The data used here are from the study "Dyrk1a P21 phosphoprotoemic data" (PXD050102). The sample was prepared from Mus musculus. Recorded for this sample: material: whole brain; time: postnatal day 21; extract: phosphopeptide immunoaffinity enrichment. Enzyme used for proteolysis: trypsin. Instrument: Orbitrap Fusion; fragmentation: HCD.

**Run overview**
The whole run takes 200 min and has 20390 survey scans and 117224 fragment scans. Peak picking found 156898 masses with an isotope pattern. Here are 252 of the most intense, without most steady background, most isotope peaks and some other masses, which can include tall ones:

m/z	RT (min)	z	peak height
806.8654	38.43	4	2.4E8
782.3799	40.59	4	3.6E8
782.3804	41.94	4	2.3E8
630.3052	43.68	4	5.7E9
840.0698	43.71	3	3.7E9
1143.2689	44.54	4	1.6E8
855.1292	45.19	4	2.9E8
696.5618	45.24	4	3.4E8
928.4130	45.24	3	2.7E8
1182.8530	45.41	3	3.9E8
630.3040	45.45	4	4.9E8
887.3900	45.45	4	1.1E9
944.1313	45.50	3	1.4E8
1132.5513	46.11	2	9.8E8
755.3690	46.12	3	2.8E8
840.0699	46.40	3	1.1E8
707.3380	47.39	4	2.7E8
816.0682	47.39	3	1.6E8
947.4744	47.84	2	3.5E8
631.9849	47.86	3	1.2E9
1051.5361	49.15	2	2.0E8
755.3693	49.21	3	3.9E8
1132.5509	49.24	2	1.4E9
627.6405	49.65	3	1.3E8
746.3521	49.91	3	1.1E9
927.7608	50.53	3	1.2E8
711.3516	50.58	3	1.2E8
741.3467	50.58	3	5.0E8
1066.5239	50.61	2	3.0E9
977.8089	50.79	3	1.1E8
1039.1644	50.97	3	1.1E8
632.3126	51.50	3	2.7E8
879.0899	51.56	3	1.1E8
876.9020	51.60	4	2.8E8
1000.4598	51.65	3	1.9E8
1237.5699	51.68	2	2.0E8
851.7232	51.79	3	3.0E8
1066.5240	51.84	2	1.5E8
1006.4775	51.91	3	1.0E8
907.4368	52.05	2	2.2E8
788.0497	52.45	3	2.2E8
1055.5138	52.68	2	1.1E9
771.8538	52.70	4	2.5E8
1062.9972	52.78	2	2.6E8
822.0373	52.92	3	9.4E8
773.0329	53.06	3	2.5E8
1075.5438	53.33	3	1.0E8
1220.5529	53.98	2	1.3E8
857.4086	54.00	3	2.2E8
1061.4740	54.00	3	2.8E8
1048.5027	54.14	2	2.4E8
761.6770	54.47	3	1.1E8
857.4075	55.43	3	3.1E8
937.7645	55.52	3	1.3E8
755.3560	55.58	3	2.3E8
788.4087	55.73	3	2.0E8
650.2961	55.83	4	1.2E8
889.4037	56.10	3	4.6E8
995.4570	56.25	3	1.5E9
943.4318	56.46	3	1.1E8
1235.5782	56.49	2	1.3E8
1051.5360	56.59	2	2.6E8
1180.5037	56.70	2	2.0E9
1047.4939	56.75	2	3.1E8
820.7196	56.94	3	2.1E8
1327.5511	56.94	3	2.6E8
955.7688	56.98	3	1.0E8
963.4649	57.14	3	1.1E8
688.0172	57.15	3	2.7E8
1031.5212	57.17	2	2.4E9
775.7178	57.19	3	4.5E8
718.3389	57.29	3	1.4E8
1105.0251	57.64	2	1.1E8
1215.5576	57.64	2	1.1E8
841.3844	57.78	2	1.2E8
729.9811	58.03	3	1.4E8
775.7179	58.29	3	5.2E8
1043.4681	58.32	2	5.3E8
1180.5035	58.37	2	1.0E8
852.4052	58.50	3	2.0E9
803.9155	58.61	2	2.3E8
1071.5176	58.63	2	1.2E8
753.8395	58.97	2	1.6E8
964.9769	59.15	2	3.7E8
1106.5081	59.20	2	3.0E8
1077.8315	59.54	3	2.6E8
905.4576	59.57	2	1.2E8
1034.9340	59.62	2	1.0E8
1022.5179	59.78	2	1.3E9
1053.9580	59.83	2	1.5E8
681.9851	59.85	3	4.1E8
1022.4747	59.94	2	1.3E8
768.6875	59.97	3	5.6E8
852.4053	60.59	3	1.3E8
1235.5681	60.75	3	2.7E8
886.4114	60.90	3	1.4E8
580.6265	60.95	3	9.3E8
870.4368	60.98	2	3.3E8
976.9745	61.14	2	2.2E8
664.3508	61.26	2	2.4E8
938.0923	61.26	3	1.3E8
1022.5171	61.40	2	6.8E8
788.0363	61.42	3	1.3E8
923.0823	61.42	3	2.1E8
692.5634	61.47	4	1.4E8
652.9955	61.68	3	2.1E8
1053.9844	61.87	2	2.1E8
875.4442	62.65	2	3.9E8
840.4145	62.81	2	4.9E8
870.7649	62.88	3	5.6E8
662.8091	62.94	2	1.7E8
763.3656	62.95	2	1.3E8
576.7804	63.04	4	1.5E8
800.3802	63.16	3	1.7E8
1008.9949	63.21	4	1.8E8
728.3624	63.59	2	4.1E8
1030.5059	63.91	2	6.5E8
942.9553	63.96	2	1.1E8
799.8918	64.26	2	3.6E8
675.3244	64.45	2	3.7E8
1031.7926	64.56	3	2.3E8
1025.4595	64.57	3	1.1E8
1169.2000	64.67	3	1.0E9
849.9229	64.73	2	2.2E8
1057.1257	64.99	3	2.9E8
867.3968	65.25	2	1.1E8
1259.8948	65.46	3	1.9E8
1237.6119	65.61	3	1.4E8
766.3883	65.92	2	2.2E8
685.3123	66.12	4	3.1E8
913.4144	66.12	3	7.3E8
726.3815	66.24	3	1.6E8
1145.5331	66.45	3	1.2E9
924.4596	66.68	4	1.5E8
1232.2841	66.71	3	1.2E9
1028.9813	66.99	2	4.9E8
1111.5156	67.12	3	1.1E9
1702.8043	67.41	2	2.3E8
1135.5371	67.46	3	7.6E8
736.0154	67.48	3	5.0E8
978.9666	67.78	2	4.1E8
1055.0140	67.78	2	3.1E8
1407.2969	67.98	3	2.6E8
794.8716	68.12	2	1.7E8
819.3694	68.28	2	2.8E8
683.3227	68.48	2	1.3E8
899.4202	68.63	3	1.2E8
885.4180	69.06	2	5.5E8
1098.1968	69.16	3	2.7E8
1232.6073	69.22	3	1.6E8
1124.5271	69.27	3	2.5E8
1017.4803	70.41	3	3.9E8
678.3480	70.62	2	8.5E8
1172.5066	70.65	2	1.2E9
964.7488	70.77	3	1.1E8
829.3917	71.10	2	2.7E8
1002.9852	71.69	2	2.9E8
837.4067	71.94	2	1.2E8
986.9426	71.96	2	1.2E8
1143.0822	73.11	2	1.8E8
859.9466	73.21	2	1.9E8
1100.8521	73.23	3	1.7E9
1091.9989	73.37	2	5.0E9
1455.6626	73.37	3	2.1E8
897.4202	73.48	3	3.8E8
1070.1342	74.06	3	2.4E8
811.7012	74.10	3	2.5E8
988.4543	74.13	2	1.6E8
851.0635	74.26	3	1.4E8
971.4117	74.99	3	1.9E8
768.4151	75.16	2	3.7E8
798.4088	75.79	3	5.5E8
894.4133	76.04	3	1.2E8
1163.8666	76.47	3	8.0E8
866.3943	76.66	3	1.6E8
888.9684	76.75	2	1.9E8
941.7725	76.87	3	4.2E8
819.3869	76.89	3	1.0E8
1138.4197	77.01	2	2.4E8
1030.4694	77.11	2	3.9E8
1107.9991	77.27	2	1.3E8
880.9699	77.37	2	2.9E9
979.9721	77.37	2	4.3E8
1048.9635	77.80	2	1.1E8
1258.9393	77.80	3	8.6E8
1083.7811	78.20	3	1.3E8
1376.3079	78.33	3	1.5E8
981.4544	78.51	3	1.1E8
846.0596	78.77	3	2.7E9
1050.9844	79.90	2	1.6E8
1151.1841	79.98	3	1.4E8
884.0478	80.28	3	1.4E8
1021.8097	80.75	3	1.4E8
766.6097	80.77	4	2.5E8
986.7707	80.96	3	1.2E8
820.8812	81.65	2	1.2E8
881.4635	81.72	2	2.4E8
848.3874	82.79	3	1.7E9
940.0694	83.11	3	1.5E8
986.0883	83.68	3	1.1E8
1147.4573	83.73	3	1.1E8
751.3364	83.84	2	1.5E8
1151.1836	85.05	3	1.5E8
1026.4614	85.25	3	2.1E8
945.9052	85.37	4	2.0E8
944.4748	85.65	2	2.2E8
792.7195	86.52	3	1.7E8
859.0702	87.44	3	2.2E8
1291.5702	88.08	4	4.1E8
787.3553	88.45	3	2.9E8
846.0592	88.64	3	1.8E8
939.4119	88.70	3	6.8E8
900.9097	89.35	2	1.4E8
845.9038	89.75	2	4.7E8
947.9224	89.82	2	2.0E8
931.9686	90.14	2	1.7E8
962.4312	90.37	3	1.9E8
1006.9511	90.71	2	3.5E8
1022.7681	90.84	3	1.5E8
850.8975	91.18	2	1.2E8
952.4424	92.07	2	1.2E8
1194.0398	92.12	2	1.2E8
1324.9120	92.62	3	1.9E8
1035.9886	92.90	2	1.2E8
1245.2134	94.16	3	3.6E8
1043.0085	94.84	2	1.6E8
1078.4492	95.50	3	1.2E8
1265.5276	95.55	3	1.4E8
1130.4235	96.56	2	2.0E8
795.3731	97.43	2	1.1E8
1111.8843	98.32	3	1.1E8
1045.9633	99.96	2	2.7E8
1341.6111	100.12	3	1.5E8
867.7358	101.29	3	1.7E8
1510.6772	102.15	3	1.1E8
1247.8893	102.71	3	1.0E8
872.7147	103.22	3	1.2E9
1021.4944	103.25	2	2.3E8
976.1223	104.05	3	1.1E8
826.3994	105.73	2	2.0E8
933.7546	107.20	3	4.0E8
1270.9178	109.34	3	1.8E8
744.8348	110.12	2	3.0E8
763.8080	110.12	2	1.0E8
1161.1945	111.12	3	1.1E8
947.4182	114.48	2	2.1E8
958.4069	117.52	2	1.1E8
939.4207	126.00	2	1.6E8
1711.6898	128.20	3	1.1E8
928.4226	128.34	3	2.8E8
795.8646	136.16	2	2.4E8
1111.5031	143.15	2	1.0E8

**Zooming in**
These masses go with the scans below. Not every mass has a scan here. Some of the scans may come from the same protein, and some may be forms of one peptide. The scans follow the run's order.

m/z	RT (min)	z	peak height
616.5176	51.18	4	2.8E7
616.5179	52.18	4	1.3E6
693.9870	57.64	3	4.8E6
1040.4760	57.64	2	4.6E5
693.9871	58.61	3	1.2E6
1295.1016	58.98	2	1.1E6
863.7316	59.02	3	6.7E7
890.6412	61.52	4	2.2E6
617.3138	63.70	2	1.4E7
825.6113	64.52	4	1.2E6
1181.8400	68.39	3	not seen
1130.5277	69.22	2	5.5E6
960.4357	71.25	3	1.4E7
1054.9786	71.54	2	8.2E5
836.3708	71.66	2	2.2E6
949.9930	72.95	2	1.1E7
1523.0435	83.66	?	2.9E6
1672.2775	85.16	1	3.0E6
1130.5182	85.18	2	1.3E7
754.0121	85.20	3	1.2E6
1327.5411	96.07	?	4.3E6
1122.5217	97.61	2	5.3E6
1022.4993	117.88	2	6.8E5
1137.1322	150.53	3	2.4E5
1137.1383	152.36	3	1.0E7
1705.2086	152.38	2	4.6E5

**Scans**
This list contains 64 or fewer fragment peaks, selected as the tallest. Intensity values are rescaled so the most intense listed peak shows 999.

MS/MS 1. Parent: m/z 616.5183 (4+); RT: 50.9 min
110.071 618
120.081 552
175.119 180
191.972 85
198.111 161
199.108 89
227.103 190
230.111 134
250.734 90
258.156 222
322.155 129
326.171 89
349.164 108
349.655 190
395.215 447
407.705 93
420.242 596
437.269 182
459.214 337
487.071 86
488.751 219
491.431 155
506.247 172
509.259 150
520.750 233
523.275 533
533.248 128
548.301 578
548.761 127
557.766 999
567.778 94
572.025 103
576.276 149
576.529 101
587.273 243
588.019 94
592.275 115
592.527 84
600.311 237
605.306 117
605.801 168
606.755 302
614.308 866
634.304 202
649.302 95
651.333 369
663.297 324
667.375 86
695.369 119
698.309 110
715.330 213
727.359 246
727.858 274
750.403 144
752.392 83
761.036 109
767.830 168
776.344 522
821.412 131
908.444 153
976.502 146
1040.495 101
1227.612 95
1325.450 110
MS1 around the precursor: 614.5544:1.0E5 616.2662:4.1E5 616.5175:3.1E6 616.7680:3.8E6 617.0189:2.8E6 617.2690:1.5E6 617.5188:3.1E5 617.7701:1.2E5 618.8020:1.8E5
Putative peptide: (tmtpro)-DQFGS(ph)SHS(ph)LPEVQQHM(ox)R
Probability correct: 65%
Could also be: (tmtpro)-DQFGSS(ph)HS(ph)LPEVQQHM(ox)R (30%)
The site of the modification is ambiguous.
From: Protein piccolo (Pclo, Q9QYX7)
Assigned peaks (top candidate): 110.071 (immonium H), 120.081 (immonium F), 175.119 (y1), 198.111 (y3-CH4SO(2+)), 199.108 (internal PE-CO), 227.103 (internal PE), 230.111 (y3(2+)), 258.156 (y2-CH4SO), 322.155 (y2), 326.171 (internal PEV), 349.655 (y5-NH3(2+)), 395.215 (y3-CH4SO), 407.705 (y6(2+)), 420.242 (b1), 459.214 (y3), 488.751 (y8-CH4SO(2+)), 520.750 (y8(2+)), 523.275 (y4-CH4SO), 548.301 (b2), 587.273 (y4), 606.755 (b8-H3PO4(2+)), 651.333 (y5-CH4SO), 663.297 (b9-H3PO4(2+)), 667.375 (a3), 695.369 (b3), 698.309 (y5-NH3), 715.330 (y5), 750.403 (y6-CH4SO), 752.392 (b4), 776.344 (b11-H3PO4(2+)), 821.412 (b5-H3PO4), 908.444 (b6-H3PO4), 976.502 (y8-CH4SO), 1040.495 (y8)

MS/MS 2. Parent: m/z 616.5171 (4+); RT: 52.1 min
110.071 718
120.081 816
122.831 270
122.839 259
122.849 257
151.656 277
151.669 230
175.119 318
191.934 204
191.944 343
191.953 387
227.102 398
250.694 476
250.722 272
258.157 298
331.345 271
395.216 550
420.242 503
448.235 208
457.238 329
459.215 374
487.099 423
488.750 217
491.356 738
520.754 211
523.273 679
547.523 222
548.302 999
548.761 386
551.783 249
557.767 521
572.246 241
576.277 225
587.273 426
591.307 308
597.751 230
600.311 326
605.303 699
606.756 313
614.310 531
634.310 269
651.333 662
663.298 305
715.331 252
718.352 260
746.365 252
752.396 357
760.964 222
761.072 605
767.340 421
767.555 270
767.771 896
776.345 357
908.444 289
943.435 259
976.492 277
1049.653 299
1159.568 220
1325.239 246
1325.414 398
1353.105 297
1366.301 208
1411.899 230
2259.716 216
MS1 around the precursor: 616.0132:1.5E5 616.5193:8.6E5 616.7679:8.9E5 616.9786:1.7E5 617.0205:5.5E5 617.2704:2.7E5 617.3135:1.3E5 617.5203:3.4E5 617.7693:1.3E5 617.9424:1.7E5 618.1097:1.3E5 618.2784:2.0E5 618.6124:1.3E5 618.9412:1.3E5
Putative peptide: (tmtpro)-DQFGSS(ph)HS(ph)LPEVQQHM(ox)R
Probability correct: 65%
Could also be: (tmtpro)-DQFGS(ph)SHS(ph)LPEVQQHM(ox)R (35%)
The site of the modification is ambiguous.
From: Protein piccolo (Pclo, Q9QYX7)
Assigned peaks (top candidate): 110.071 (immonium H), 120.081 (immonium F), 175.119 (y1), 258.157 (y2-CH4SO), 395.216 (y3-CH4SO), 420.242 (b1), 459.215 (y3), 488.750 (y8-CH4SO(2+)), 520.754 (y8(2+)), 523.273 (y4-CH4SO), 548.302 (b2), 572.246 (b7(2+)), 587.273 (y4), 606.756 (b8-H3PO4(2+)), 651.333 (y5-CH4SO), 663.298 (b9-H3PO4(2+)), 715.331 (y5), 752.396 (b4), 776.345 (b11-H3PO4(2+)), 908.444 (b6-H3PO4), 943.435 (y7), 976.492 (y8-CH4SO)

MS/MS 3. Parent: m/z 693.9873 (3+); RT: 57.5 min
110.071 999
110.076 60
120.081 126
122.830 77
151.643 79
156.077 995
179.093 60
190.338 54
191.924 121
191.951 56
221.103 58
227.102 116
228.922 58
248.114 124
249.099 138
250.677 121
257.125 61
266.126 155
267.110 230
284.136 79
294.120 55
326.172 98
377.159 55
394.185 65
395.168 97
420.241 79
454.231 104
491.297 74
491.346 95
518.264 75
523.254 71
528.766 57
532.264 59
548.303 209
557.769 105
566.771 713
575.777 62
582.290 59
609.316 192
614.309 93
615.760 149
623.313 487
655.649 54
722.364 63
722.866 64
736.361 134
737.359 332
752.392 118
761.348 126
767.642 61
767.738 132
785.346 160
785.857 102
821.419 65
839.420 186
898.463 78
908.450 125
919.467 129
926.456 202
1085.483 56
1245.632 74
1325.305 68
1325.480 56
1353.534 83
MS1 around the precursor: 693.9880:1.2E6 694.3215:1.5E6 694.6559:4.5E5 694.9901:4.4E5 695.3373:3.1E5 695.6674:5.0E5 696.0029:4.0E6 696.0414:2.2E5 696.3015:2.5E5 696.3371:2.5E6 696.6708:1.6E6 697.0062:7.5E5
Putative peptide: (tmtpro)-DQFGSSHS(ph)LPEVQQH
Probability correct: 99%
From: Protein piccolo (Pclo, Q9QYX7)
Assigned peaks: 110.071 (immonium H), 120.081 (immonium F), 156.077 (y1), 227.102 (internal PE), 257.125 (internal QQ), 266.126 (y2-H2O), 267.110 (y2-NH3), 284.136 (y2), 326.172 (internal PEV), 394.185 (y3-H2O), 395.168 (y3-NH3), 420.241 (b1), 454.231 (internal PEVQ), 523.254 (b7-H2O(2+)), 528.766 (y9-H3PO4(2+)), 532.264 (b7(2+)), 548.303 (b2), 566.771 (b8-H3PO4(2+)), 582.290 (internal PEVQQ), 615.760 (b8(2+)), 623.313 (b9-H3PO4(2+)), 736.361 (b11-H3PO4(2+)), 737.359 (y6), 752.392 (b4), 785.346 (b11(2+)), 821.419 (b5-H2O), 839.420 (b5), 898.463 (a6), 908.450 (b6-H2O), 919.467 (y8-H3PO4), 926.456 (b6)

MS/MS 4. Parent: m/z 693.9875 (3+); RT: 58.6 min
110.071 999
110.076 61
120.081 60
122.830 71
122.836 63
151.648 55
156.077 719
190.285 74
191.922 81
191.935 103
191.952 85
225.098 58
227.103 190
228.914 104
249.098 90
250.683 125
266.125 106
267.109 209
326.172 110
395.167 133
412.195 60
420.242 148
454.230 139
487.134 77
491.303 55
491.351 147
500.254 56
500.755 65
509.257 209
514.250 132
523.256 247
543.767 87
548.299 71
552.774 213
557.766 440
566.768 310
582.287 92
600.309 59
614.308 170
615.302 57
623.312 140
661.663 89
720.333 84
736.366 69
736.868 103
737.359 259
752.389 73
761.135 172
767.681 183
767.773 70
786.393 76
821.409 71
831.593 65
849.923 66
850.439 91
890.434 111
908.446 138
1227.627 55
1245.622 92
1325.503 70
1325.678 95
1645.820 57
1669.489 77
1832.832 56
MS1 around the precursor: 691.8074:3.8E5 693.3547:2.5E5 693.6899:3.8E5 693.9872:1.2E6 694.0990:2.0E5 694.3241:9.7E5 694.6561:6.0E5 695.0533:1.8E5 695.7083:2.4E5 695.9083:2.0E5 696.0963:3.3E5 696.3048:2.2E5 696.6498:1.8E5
Same precursor as scan 3. A modification may sit on another residue here, which would move the fragments between the two sites. Recurring here: scan 3's b1, b2, b4, y1 and y6.
Putative peptide: (tmtpro)-DQFGS(ph)SHSLPEVQQH
Probability correct: 50%
Could also be: (tmtpro)-DQFGSS(ph)HSLPEVQQH (45%)
The site of the modification is ambiguous.
From: Protein piccolo (Pclo, Q9QYX7)
Assigned peaks (top candidate): 110.071 (immonium H), 120.081 (immonium F), 156.077 (y1), 225.098 (internal SH), 227.103 (internal PE), 266.125 (y2-H2O), 267.109 (y2-NH3), 326.172 (internal PEV), 395.167 (y3-NH3), 412.195 (y3), 420.242 (b1), 454.230 (internal PEVQ), 523.256 (b7-H3PO4(2+)), 548.299 (b2), 566.768 (b8-H3PO4(2+)), 582.287 (internal PEVQQ), 623.312 (b9-H3PO4(2+)), 720.333 (y6-NH3), 736.366 (b11-H3PO4(2+)), 736.868 (b11-H3PO4(2+)+i), 737.359 (y6), 752.389 (b4), 821.409 (b5-H3PO4), 849.923 (b13-H3PO4(2+)), 850.439 (y7), 908.446 (b6-H3PO4), 1245.622 (b9-H3PO4)

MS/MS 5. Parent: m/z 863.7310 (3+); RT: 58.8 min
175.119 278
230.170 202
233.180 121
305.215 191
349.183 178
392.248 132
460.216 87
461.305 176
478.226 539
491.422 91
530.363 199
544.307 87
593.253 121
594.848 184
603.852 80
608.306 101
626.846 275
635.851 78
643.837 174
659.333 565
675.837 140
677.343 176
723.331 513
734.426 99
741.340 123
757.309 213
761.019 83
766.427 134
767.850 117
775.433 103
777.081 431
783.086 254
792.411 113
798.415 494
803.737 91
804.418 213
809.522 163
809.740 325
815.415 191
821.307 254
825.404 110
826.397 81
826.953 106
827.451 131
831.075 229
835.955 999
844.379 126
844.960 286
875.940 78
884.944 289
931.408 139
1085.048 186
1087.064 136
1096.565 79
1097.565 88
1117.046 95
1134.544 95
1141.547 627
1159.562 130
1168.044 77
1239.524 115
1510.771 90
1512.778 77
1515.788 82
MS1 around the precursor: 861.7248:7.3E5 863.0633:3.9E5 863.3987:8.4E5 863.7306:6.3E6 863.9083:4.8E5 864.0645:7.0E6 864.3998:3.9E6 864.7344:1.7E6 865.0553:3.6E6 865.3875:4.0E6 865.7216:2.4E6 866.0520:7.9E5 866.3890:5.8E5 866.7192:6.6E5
Putative peptide: (tmtpro)-SM(ox)S(ph)DPK(tmtpro)PLS(ph)PTADESSR
Probability correct: 55%
Could also be: (tmtpro)-SM(ox)S(ph)DPK(tmtpro)PLSPT(ph)ADESSR (30%); (tmtpro)-S(ph)M(ox)SDPK(tmtpro)PLS(ph)PTADESSR (5%)
The site of the modification is ambiguous.
From: Protein piccolo (Pclo, Q9QYX7)
Assigned peaks (top candidate): 175.119 (y1), 305.215 (whole tag), 349.183 (y3), 392.248 (b1), 460.216 (y4-H2O), 478.226 (y4), 530.363 (internal PK(tmtpro)), 593.253 (y5), 608.306 (b3-H3PO4), 626.846 (b6-H3PO4(2+)), 675.837 (b6(2+)), 723.331 (b4-H3PO4), 757.309 (b4-CH4SO), 815.415 (b9-H3PO4(2+)), 821.307 (b4), 831.075 (precursor-H3PO4(3+)), 835.955 (y13-H3PO4(2+)), 844.379 (y8-H2O), 875.940 (y13-H2O(2+)), 884.944 (y13(2+)), 931.408 (y9-H3PO4), 1141.547 (y11-H3PO4), 1239.524 (y11)

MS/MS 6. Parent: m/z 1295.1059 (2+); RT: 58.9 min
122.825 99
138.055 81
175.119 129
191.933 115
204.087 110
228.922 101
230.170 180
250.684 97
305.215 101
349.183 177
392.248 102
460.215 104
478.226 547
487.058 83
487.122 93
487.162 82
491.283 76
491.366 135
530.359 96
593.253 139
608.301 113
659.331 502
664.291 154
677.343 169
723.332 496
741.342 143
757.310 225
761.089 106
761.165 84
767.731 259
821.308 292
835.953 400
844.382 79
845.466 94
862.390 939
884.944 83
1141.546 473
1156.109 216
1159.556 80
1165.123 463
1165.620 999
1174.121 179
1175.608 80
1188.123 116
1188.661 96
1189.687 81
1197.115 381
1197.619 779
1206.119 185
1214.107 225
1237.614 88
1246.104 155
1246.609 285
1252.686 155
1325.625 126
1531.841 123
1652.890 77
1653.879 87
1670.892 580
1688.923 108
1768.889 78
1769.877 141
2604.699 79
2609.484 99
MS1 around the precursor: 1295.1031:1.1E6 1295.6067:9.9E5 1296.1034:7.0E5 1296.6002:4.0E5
Putative peptide: (tmtpro)-SM(ox)S(ph)DPK(tmtpro)PLS(ph)PTADESSR
Probability correct: 95%
From: Protein piccolo (Pclo, Q9QYX7)
Assigned peaks: 175.119 (y1), 305.215 (whole tag), 349.183 (y3), 392.248 (b1), 460.215 (y4-H2O), 478.226 (y4), 593.253 (y5), 608.301 (b3-H3PO4), 664.291 (y6), 723.332 (b4-H3PO4), 757.310 (b4-CH4SO), 821.308 (b4), 835.953 (y13-H3PO4(2+)), 844.382 (y8-H2O), 862.390 (y8), 884.944 (y13(2+)), 1141.546 (y11-H3PO4), 1246.104 (precursor-H3PO4(2+)), 1246.609 (precursor-H3PO4(2+)+i), 1252.686 (b6-H3PO4), 1670.892 (y13-H3PO4), 1768.889 (y13), 1769.877 (y13+i)

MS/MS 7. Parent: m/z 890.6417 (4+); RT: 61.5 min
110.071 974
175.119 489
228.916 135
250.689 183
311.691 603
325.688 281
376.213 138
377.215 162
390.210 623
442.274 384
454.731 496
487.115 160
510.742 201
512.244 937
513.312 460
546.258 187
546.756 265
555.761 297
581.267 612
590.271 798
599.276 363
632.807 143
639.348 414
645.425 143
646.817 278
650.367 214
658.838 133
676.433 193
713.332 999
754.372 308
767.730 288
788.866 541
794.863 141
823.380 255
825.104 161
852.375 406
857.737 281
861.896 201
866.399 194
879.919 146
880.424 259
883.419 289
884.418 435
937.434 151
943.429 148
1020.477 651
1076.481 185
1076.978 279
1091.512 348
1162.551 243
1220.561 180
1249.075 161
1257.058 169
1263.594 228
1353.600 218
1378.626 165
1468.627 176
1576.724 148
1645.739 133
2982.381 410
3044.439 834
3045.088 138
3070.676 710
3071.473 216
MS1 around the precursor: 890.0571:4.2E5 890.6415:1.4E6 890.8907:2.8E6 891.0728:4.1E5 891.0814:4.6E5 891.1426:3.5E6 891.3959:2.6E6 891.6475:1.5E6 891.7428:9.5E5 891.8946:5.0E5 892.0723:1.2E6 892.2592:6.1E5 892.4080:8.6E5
Putative peptide: (tmtpro)-HAHEEDSSIDYDLS(ph)PTDTAAHEDYVTTR
Probability correct: 99%
From: Short transient receptor potential channel 4 (Trpc4, Q9QUQ5)
Assigned peaks: 110.071 (immonium H), 175.119 (y1), 325.688 (b3(2+)), 377.215 (y3), 390.210 (b4(2+)), 442.274 (b1), 454.731 (b5(2+)), 510.742 (y8(2+)), 512.244 (b6(2+)), 513.312 (b2), 546.258 (y9(2+)), 546.756 (b7-H2O(2+)), 555.761 (b7(2+)), 590.271 (b8-H2O(2+)), 599.276 (b8(2+)), 639.348 (y5), 646.817 (b9-H2O(2+)), 650.367 (b3), 713.332 (b10(2+)), 754.372 (y6), 788.866 (y14(2+)), 794.863 (b11(2+)), 823.380 (y15-H3PO4(2+)), 852.375 (b12(2+)), 879.919 (y16-H3PO4(2+)), 880.424 (y16-H3PO4(2+)+i), 883.419 (y7), 937.434 (y17-H3PO4(2+)), 943.429 (b14-H3PO4(2+)), 1020.477 (y8), 1076.481 (y19-H3PO4(2+)), 1076.978 (y19-H3PO4(2+)+i), 1091.512 (y9), 1162.551 (y10), 1263.594 (y11), 1378.626 (y12), 1576.724 (y14), 1645.739 (y15-H3PO4)

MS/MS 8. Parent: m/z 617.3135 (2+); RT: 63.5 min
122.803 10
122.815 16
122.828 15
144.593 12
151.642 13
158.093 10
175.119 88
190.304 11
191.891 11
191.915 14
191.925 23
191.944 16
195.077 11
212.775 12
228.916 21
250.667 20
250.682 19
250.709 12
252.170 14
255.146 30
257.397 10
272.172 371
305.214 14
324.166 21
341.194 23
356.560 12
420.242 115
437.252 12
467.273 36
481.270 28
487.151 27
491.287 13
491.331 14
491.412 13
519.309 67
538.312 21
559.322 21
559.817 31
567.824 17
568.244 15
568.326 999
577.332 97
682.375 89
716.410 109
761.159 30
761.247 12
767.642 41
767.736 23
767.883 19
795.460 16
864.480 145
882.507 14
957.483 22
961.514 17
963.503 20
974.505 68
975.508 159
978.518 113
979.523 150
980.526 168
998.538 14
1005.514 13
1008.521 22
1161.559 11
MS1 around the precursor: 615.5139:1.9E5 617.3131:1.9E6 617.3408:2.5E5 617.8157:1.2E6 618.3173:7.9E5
Putative peptide: (tmtpro)-DVYLS(ph)PR
Probability correct: 85%
Could also be: another sequence or form (15%)
From: RNA-binding motif protein, X chromosome (Rbmx, Q9WV02) (or a close relative)
Assigned peaks: 158.093 (y1-NH3), 175.119 (y1), 255.146 (y2-NH3), 272.172 (y2), 305.214 (whole tag), 341.194 (y3-H3PO4), 420.242 (b1), 519.309 (b2), 568.326 (precursor-H3PO4(2+)), 682.375 (b3), 716.410 (y6-H3PO4), 795.460 (b4), 864.480 (b5-H3PO4)

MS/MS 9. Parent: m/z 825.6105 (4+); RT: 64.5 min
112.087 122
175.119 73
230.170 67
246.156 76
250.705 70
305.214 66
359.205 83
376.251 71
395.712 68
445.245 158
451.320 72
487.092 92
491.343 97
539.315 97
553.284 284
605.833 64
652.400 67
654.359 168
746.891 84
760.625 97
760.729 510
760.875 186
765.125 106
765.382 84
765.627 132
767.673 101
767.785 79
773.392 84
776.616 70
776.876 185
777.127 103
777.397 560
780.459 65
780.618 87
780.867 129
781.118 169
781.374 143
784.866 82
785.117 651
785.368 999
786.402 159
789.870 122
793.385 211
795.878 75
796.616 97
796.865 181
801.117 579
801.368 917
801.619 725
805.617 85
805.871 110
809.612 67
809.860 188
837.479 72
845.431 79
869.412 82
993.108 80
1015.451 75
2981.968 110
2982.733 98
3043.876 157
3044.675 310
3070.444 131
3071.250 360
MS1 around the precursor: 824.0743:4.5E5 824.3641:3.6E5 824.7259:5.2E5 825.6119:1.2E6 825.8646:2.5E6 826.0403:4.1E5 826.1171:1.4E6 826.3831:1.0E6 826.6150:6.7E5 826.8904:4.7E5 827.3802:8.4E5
Putative peptide: (tmtpro)-AYLQGVAEDRDY(ph)M(ox)S(ph)DSEVSSTRPSR
Probability correct: 85%
Could also be: another sequence or form (15%)
From: Protein piccolo (Pclo, Q9QYX7)
Assigned peaks: 112.087 (immonium R-NH3), 175.119 (y1), 305.214 (whole tag), 359.205 (y3), 376.251 (b1), 395.712 (y7(2+)), 445.245 (y8(2+)), 539.315 (b2), 553.284 (y10(2+)), 652.400 (b3), 773.392 (y7-NH3), 780.459 (b4), 801.117 (precursor-H3PO4(4+)), 801.368 (precursor-H3PO4(4+)+i), 801.619 (precursor-H3PO4(4+)+2i), 809.612 (precursor-CH4SO(4+)), 809.860 (precursor-CH4SO(4+)+i), 837.479 (b5)

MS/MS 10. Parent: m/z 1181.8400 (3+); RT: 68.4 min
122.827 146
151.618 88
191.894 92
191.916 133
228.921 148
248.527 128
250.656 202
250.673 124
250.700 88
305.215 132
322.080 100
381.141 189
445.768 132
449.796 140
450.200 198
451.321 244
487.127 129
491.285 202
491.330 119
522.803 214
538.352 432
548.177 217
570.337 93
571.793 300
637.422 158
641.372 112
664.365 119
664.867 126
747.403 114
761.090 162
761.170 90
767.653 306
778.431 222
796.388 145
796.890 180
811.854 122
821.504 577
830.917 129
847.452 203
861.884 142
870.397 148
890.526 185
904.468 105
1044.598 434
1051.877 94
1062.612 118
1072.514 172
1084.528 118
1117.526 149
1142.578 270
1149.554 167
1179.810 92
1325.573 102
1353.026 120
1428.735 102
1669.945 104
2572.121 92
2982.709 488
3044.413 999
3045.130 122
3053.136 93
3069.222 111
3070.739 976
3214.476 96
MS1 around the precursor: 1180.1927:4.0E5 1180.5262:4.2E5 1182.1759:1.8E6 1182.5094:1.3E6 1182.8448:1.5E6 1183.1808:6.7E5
Putative peptide: (tmtpro)-GAHAHS(ph)GPTS(ph)AGSSSVPS(ph)PGQPGS(ph)PSVSK(tmtpro)
Probability correct: 20%
Could also be: (tmtpro)-GAHAHS(ph)GPT(ph)SAGSSSVPS(ph)PGQPGS(ph)PSVSK(tmtpro) (10%); (tmtpro)-GAHAHS(ph)GPTS(ph)AGS(ph)SSVPSPGQPGS(ph)PSVSK(tmtpro) (10%); (tmtpro)-GAHAHS(ph)GPTS(ph)AGSSS(ph)VPSPGQPGS(ph)PSVSK(tmtpro) (10%); another sequence or form (50%)
The site of the modification is ambiguous.
From: Protein piccolo (Pclo, Q9QYX7), if the peptide is right
Assigned peaks (top candidate): 305.215 (whole tag), 322.080 (internal S(ph)GP), 445.768 (y6-H3PO4(2+)), 451.321 (y1), 522.803 (y8-H3PO4(2+)), 538.352 (y2), 570.337 (b3), 571.793 (y8(2+)), 637.422 (y3), 641.372 (b4), 778.431 (b5), 821.504 (y5), 847.452 (b6-H3PO4), 890.526 (y6-H3PO4), 904.468 (b7-H3PO4), 1044.598 (y8-H3PO4), 1142.578 (y8), 1353.026 (b24-H2O(2+))

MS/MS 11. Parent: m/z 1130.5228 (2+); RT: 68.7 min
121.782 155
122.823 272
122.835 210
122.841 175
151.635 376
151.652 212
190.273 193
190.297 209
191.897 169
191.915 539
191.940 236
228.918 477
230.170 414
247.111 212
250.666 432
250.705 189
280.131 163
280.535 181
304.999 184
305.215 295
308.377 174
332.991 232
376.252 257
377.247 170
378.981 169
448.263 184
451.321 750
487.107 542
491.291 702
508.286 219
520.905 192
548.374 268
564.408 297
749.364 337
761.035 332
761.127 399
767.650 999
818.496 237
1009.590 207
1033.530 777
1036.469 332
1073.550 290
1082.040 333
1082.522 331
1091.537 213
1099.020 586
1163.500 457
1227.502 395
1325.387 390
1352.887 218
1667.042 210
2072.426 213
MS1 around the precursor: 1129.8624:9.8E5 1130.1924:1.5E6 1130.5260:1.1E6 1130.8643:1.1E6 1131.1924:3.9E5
Putative peptide: (tmtpro)-AEEDSM(ox)EDPY(ph)ELK(tmtpro)
Probability correct: 90%
From: Protein piccolo (Pclo, Q9QYX7)
Assigned peaks: 305.215 (whole tag), 376.252 (b1), 451.321 (y1), 564.408 (y2), 749.364 (b4), 1033.530 (y5), 1163.500 (b8-CH4SO), 1227.502 (b8)

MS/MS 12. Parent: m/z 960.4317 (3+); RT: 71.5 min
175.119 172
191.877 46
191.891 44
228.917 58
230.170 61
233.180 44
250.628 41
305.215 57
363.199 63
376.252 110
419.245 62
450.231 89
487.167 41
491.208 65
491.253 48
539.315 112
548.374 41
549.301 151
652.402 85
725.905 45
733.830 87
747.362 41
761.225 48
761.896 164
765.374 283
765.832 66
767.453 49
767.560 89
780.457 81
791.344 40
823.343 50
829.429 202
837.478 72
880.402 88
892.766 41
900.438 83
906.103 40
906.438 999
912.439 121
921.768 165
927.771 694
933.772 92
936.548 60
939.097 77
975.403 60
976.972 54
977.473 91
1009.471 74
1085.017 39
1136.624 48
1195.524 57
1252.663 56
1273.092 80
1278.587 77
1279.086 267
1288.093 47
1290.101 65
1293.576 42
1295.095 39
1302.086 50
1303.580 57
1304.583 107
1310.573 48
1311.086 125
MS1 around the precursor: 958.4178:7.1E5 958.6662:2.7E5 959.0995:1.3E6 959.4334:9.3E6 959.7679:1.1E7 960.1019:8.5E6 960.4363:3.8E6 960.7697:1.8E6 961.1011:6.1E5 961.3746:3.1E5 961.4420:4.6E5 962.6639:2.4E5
Against scan 9, this peptide measures about 420.14 Da lighter. Shared peaks include that scan's b1, b2, b3, b4, b5 and y1.
Putative peptide: (tmtpro)-AYLQGVAEDRDYM(ox)S(ph)DSEVSSTR
Probability correct: 98%
From: Protein piccolo (Pclo, Q9QYX7)
Assigned peaks: 175.119 (y1), 305.215 (whole tag), 363.199 (y3), 376.252 (b1), 450.231 (y4), 539.315 (b2), 549.301 (y5), 652.402 (b3), 747.362 (y7-H2O), 761.896 (b11(2+)), 765.374 (y7), 765.832 (y13-H3PO4(2+)), 780.457 (b4), 823.343 (y14-H3PO4(2+)), 837.478 (b5), 880.402 (y8), 927.771 (precursor-H3PO4(3+)), 936.548 (b6), 939.097 (precursor-CH4SO(3+)), 1136.624 (b8)

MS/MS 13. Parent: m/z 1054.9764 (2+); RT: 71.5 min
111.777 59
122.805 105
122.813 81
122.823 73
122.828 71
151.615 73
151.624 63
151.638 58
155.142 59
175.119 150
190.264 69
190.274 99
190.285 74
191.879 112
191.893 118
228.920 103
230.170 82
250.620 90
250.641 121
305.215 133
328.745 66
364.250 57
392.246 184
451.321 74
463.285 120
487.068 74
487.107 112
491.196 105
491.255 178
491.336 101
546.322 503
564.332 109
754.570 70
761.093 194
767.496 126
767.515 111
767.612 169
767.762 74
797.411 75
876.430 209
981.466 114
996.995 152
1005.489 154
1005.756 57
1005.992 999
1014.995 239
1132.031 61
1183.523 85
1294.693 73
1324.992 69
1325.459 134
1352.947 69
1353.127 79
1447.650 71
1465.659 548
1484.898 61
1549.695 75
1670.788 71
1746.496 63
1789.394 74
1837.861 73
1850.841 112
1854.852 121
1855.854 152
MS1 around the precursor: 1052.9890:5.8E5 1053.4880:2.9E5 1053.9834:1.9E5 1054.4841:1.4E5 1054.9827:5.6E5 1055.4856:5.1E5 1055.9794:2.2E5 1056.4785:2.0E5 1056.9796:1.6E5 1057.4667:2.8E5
Putative peptide: (tmtpro)-SAT(ph)PANSDSESENFLR
Probability correct: 85%
Could also be: another sequence or form (15%)
From: Serine-protein kinase ATM (Atm, Q62388)
Assigned peaks: 175.119 (y1), 305.215 (whole tag), 364.250 (a1), 392.246 (b1), 463.285 (b2), 546.322 (b3-H3PO4), 876.430 (y7-H2O), 981.466 (y8), 1005.992 (precursor-H3PO4(2+)), 1183.523 (y10), 1447.650 (y13-H2O), 1465.659 (y13)

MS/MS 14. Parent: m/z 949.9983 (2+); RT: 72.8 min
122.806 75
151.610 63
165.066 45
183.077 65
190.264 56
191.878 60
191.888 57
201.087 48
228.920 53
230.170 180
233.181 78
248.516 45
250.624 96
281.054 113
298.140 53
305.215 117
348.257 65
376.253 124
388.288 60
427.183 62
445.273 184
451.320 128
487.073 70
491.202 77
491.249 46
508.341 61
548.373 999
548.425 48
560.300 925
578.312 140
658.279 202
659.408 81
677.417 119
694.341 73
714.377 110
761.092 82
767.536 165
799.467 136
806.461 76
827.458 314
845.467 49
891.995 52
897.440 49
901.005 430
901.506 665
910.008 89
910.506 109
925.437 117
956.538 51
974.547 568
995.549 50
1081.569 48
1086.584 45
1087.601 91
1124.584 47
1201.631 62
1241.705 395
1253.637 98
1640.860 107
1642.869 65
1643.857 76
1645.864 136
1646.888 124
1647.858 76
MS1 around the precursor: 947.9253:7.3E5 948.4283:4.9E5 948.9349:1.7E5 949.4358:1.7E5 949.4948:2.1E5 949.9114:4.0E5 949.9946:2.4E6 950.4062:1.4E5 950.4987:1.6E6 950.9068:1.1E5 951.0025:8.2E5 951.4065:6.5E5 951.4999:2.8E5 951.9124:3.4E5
Putative peptide: (tmtpro)-AS(ph)DPGLPAEEPK(tmtpro)
Probability correct: 99%
From: Multifunctional protein CAD (Cad, B2RQC6)
Assigned peaks: 183.077 (internal AE-H2O), 201.087 (internal AE), 298.140 (internal PAE), 305.215 (whole tag), 348.257 (a1), 376.253 (b1), 427.183 (internal PAEE), 445.273 (b2-H3PO4), 451.320 (y1), 548.373 (y2), 560.300 (b3-H3PO4), 658.279 (b3), 659.408 (y3-H2O), 677.417 (y3), 714.377 (b5-H3PO4), 806.461 (y4), 827.458 (b6-H3PO4), 897.440 (a6), 901.005 (precursor-H3PO4(2+)), 901.506 (precursor-H3PO4(2+)+i), 925.437 (b6), 956.538 (y6-H2O), 974.547 (y6), 995.549 (b8-H3PO4), 1124.584 (b9-H3PO4), 1241.705 (y9), 1253.637 (b10-H3PO4)

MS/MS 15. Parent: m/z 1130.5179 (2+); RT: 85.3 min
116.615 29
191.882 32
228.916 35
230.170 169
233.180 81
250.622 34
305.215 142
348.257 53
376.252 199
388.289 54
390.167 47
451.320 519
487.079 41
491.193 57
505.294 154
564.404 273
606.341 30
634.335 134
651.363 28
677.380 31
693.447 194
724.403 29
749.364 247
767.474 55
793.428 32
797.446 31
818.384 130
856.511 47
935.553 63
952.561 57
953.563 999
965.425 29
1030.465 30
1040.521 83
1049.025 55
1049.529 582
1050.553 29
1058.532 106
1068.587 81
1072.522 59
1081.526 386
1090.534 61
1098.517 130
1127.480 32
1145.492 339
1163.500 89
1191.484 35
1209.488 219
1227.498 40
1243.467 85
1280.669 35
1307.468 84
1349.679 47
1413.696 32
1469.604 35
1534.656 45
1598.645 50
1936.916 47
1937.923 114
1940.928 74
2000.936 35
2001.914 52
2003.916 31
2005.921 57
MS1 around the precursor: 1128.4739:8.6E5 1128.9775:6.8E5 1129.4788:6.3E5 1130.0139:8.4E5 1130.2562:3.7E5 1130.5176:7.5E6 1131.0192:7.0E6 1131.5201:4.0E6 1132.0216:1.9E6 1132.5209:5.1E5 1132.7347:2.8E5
Same precursor as scan 11, but 17 min later. A modification may sit on another residue here, which would move the fragments between the two sites. Shared peaks include that scan's b1, b4, y1 and y2.
Putative peptide: (tmtpro)-AEEDS(ph)M(ox)EDPYELK(tmtpro)
Probability correct: 99%
From: Protein piccolo (Pclo, Q9QYX7)
Assigned peaks: 305.215 (whole tag), 348.257 (a1), 376.252 (b1), 390.167 (internal PYE), 451.320 (y1), 505.294 (b2), 564.404 (y2), 606.341 (a3), 634.335 (b3), 693.447 (y3), 749.364 (b4), 818.384 (b5-H3PO4), 856.511 (y4), 935.553 (y5-H2O), 953.563 (y5), 965.425 (b6-H3PO4), 1068.587 (y6), 1081.526 (precursor-H3PO4(2+)), 1098.517 (precursor-CH4SO(2+)), 1209.488 (b8-H3PO4), 1243.467 (b8-CH4SO), 1280.669 (y8-CH4SO), 1307.468 (b8), 1413.696 (y9-H3PO4), 1469.604 (b10-H3PO4), 1598.645 (b11-H3PO4)

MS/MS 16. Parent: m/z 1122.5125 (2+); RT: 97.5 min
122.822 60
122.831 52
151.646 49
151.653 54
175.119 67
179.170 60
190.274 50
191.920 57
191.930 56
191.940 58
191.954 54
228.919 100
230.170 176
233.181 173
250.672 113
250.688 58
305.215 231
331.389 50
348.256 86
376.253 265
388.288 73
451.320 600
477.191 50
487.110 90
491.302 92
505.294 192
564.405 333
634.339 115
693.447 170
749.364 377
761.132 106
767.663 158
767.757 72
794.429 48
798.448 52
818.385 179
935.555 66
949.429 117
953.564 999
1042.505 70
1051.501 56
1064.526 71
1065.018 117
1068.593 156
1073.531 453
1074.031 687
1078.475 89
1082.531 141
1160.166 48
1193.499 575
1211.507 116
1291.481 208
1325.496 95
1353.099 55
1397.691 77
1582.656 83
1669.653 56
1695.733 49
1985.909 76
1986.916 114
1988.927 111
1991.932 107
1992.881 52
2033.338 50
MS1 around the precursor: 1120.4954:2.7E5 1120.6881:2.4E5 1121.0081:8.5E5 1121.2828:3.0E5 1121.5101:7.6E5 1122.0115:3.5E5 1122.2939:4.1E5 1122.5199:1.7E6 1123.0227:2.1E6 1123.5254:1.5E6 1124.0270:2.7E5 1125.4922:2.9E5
Relative to scan 15, this peptide measures about 16.01 Da lighter. Shared peaks include scan 15's b2, b3, b4, y1, y2, y3, y5 and y6. Moved by the same mass: scan 15's b8 to 1291.481.
Putative peptide: (tmtpro)-AEEDS(ph)MEDPYELK(tmtpro)
Probability correct: 99%
From: Protein piccolo (Pclo, Q9QYX7)
Assigned peaks: 305.215 (whole tag), 348.256 (a1), 376.253 (b1), 451.320 (y1), 505.294 (b2), 564.405 (y2), 634.339 (b3), 693.447 (y3), 749.364 (b4), 818.385 (b5-H3PO4), 935.555 (y5-H2O), 949.429 (b6-H3PO4), 953.564 (y5), 1068.593 (y6), 1073.531 (precursor-H3PO4(2+)), 1074.031 (precursor-H3PO4(2+)+i), 1078.475 (b7-H3PO4), 1193.499 (b8-H3PO4), 1291.481 (b8), 1397.691 (y9-H3PO4), 1582.656 (b11-H3PO4), 1695.733 (b12-H3PO4)

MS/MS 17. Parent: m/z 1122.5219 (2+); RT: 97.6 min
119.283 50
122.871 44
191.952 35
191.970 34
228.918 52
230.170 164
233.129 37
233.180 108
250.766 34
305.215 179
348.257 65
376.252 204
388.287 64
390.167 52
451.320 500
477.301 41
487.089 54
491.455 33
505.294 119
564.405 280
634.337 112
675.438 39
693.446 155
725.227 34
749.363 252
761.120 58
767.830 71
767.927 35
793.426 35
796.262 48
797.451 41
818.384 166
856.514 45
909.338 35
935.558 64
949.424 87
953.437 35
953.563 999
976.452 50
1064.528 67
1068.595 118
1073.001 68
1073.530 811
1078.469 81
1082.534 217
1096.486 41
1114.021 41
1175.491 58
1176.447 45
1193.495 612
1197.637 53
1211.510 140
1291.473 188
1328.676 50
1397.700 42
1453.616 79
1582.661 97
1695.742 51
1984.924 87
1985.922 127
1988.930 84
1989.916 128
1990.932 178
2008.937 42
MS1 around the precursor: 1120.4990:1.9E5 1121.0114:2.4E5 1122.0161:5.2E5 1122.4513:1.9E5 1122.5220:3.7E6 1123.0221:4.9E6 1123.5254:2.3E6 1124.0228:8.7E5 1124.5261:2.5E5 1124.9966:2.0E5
The same precursor as scan 16 and at about the same time. Recurring here: that scan's b3, b4, b8, y1, y2, y3, y5 and y6.
Putative peptide: (tmtpro)-AEEDS(ph)MEDPYELK(tmtpro)
Probability correct: 99%
From: Protein piccolo (Pclo, Q9QYX7)
Assigned peaks: 305.215 (whole tag), 348.257 (a1), 376.252 (b1), 390.167 (internal PYE), 451.320 (y1), 477.301 (a2), 505.294 (b2), 564.405 (y2), 634.337 (b3), 675.438 (y3-H2O), 693.446 (y3), 749.363 (b4), 818.384 (b5-H3PO4), 856.514 (y4), 935.558 (y5-H2O), 949.424 (b6-H3PO4), 953.563 (y5), 1068.595 (y6), 1073.530 (precursor-H3PO4(2+)), 1078.469 (b7-H3PO4), 1176.447 (b7), 1193.495 (b8-H3PO4), 1197.637 (y7), 1291.473 (b8), 1328.676 (y8), 1397.700 (y9-H3PO4), 1453.616 (b10-H3PO4), 1582.661 (b11-H3PO4), 1695.742 (b12-H3PO4)

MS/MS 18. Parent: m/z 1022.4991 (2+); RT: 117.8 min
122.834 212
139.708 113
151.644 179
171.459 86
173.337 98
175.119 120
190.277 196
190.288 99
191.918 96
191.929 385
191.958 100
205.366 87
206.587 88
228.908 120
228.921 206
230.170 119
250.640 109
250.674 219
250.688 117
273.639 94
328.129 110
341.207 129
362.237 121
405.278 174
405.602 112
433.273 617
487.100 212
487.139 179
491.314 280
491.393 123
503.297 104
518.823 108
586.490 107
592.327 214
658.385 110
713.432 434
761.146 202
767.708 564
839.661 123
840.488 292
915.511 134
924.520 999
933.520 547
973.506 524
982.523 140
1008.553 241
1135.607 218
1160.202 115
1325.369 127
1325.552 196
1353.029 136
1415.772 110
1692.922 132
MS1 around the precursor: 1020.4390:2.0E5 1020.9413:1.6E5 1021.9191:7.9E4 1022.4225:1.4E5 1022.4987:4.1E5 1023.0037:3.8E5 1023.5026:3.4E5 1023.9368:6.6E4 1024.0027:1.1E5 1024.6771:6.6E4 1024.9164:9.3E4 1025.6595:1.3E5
Putative peptide: (tmtpro)-GAPQLS(ph)PES(ph)PLLSGAR
Probability correct: 90%
From: Max-like protein X (Mlx, O08609)
Assigned peaks: 175.119 (y1), 362.237 (b1), 405.278 (a2), 433.273 (b2), 503.297 (y5), 658.385 (b4), 713.432 (y7), 840.488 (b6-H3PO4), 973.506 (precursor-H3PO4(2+)), 1008.553 (y10-H3PO4)

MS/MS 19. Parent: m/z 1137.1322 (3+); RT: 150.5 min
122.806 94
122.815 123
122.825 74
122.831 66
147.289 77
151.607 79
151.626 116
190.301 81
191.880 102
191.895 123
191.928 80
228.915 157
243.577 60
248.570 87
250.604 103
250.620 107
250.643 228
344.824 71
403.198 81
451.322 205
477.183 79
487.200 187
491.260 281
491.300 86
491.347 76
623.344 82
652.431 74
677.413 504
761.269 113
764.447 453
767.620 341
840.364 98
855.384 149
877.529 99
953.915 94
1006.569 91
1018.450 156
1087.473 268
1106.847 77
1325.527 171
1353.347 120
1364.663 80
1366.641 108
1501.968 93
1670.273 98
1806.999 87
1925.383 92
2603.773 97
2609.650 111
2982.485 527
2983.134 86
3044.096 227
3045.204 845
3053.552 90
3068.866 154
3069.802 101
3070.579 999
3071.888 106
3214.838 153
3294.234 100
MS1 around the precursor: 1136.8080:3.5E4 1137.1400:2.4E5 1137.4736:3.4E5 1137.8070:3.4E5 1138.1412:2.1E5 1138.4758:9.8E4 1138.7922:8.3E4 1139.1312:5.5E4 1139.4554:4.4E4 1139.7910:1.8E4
Putative peptide: (tmtpro)-SSC(cam)SEYS(ph)PS(ph)IES(ph)DPEGFEISPEK(tmtpro)
Probability correct: 85%
Could also be: another sequence or form (15%)
From: Protein piccolo (Pclo, Q9QYX7)
Assigned peaks: 451.322 (y1), 677.413 (y3), 764.447 (y4), 855.384 (b5), 877.529 (y5), 1006.569 (y6), 1018.450 (b6), 1087.473 (b7-H3PO4)

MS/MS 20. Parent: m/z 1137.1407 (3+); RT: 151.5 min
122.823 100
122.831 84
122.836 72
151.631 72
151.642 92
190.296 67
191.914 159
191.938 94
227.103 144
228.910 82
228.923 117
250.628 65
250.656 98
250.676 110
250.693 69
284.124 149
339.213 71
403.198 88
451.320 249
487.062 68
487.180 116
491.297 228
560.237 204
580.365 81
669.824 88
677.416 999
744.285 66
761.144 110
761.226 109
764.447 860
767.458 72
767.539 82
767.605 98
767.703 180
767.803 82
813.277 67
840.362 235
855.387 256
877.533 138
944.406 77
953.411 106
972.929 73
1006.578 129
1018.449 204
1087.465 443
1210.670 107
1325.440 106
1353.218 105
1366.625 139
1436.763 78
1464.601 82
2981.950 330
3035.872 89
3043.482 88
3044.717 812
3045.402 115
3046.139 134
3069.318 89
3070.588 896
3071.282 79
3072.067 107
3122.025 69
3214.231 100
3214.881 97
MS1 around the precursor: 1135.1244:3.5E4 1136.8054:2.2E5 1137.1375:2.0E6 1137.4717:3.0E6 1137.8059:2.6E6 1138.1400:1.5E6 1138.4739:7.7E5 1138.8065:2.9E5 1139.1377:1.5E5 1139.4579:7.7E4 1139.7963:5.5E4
Same precursor as scan 19. The peaks in common include scan 19's b5, b6, y1, y3, y4, y5 and y6.
Putative peptide: (tmtpro)-SSC(cam)SEYS(ph)PS(ph)IES(ph)DPEGFEISPEK(tmtpro)
Probability correct: 98%
From: Protein piccolo (Pclo, Q9QYX7)
Assigned peaks: 284.124 (internal PEG), 339.213 (y3(2+)), 451.320 (y1), 560.237 (internal PEGFE), 580.365 (y2), 677.416 (y3), 764.447 (y4), 855.387 (b5), 877.533 (y5), 1006.578 (y6), 1018.449 (b6), 1087.465 (b7-H3PO4), 1210.670 (y8), 1436.763 (y10), 1464.601 (b10-H3PO4)

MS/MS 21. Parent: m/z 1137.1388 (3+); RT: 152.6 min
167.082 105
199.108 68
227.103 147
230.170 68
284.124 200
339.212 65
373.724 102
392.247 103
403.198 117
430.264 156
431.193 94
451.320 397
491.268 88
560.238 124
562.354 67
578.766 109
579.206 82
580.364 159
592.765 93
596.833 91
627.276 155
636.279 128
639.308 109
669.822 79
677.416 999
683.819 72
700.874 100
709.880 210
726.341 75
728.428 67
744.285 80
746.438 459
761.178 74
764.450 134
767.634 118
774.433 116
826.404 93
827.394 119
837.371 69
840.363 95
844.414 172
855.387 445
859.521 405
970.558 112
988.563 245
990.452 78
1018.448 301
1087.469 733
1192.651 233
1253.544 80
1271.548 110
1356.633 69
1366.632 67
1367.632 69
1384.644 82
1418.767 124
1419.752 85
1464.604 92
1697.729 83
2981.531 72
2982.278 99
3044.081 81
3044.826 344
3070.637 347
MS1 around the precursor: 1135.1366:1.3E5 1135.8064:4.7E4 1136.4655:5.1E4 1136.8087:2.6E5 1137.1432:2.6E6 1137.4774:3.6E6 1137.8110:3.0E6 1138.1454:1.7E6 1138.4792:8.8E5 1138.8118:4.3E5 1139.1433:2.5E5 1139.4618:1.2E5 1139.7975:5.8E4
The same precursor as scan 20. A modification may sit on another residue here, which would move the fragments between the two sites. Recurring here: scan 20's b5, b6, y1, y2, y3 and y3(2+).
Putative peptide: (tmtpro)-SSC(cam)SEYS(ph)PSIES(ph)DPEGFEIS(ph)PEK(tmtpro)
Probability correct: 98%
From: Protein piccolo (Pclo, Q9QYX7)
Assigned peaks: 199.108 (internal PE-CO), 227.103 (internal PE), 284.124 (internal PEG), 339.212 (y3(2+)), 373.724 (y4-H3PO4(2+)), 392.247 (b1), 430.264 (y5-H3PO4(2+)), 431.193 (internal PEGF), 451.320 (y1), 560.238 (internal PEGFE), 562.354 (y2-H2O), 580.364 (y2), 596.833 (y8-H3PO4(2+)), 639.308 (b3), 677.416 (y3), 709.880 (y10-H3PO4(2+)), 726.341 (b4), 746.438 (y4-H3PO4), 826.404 (y4-H2O), 827.394 (y4-NH3), 837.371 (b5-H2O), 844.414 (y4), 855.387 (b5), 859.521 (y5-H3PO4), 988.563 (y6-H3PO4), 990.452 (a6), 1018.448 (b6), 1087.469 (b7-H3PO4), 1192.651 (y8-H3PO4), 1271.548 (b9-H3PO4), 1384.644 (b10-H3PO4), 1464.604 (b10-H2O)

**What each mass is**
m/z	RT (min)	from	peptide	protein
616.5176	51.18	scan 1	(tmtpro)-DQFGS(ph)SHS(ph)LPEVQQHM(ox)R (site uncertain)	Pclo
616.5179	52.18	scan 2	(tmtpro)-DQFGSS(ph)HS(ph)LPEVQQHM(ox)R (site uncertain)	Pclo
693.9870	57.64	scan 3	(tmtpro)-DQFGSSHS(ph)LPEVQQH	Pclo
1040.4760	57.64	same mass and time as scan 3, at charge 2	(tmtpro)-DQFGSSHS(ph)LPEVQQH	Pclo
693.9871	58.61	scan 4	(tmtpro)-DQFGS(ph)SHSLPEVQQH (site uncertain)	Pclo
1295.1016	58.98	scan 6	(tmtpro)-SM(ox)S(ph)DPK(tmtpro)PLS(ph)PTADESSR	Pclo
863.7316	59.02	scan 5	(tmtpro)-SM(ox)S(ph)DPK(tmtpro)PLS(ph)PTADESSR (site uncertain)	Pclo
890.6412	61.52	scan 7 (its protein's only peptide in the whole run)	(tmtpro)-HAHEEDSSIDYDLS(ph)PTDTAAHEDYVTTR	Trpc4 (rests on one peptide)
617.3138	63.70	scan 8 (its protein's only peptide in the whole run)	(tmtpro)-DVYLS(ph)PR	Rbmx (or a close relative) (rests on one peptide)
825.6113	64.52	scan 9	(tmtpro)-AYLQGVAEDRDY(ph)M(ox)S(ph)DSEVSSTRPSR	Pclo
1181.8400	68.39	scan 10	(tmtpro)-GAHAHS(ph)GPTS(ph)AGSSSVPS(ph)PGQPGS(ph)PSVSK(tmtpro) (only a guess)	Pclo, if the peptide is right
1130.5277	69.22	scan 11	(tmtpro)-AEEDSM(ox)EDPY(ph)ELK(tmtpro)	Pclo
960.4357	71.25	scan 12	(tmtpro)-AYLQGVAEDRDYM(ox)S(ph)DSEVSSTR	Pclo
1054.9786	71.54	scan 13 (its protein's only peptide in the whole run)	(tmtpro)-SAT(ph)PANSDSESENFLR	Atm (rests on one peptide)
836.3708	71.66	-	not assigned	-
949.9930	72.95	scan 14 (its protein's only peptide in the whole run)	(tmtpro)-AS(ph)DPGLPAEEPK(tmtpro)	Cad (rests on one peptide)
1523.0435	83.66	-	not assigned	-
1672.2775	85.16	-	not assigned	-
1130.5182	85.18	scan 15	(tmtpro)-AEEDS(ph)M(ox)EDPYELK(tmtpro)	Pclo
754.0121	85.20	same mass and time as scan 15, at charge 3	(tmtpro)-AEEDS(ph)M(ox)EDPYELK(tmtpro)	Pclo
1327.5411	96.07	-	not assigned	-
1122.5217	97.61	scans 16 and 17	(tmtpro)-AEEDS(ph)MEDPYELK(tmtpro)	Pclo
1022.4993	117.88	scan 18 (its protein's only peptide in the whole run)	(tmtpro)-GAPQLS(ph)PES(ph)PLLSGAR	Mlx (rests on one peptide)
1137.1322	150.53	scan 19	(tmtpro)-SSC(cam)SEYS(ph)PS(ph)IES(ph)DPEGFEISPEK(tmtpro)	Pclo
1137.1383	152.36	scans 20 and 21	(tmtpro)-SSC(cam)SEYS(ph)PSIES(ph)DPEGFEIS(ph)PEK(tmtpro)	Pclo
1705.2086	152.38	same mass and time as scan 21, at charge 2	(tmtpro)-SSC(cam)SEYS(ph)PSIES(ph)DPEGFEIS(ph)PEK(tmtpro)	Pclo

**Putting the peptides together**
- Scans 1, 2, 3, 4, 5, 6, 9, 11, 12, 15, 16, 17, 19, 20 and 21: 7 peptides of Protein piccolo (Pclo, Q9QYX7). These scans cover residues 1789-1811, 3608-3624, 3750-3774, 4038-4050 and 4318-4334 of its 5068 residues. Scan 10 may belong here too.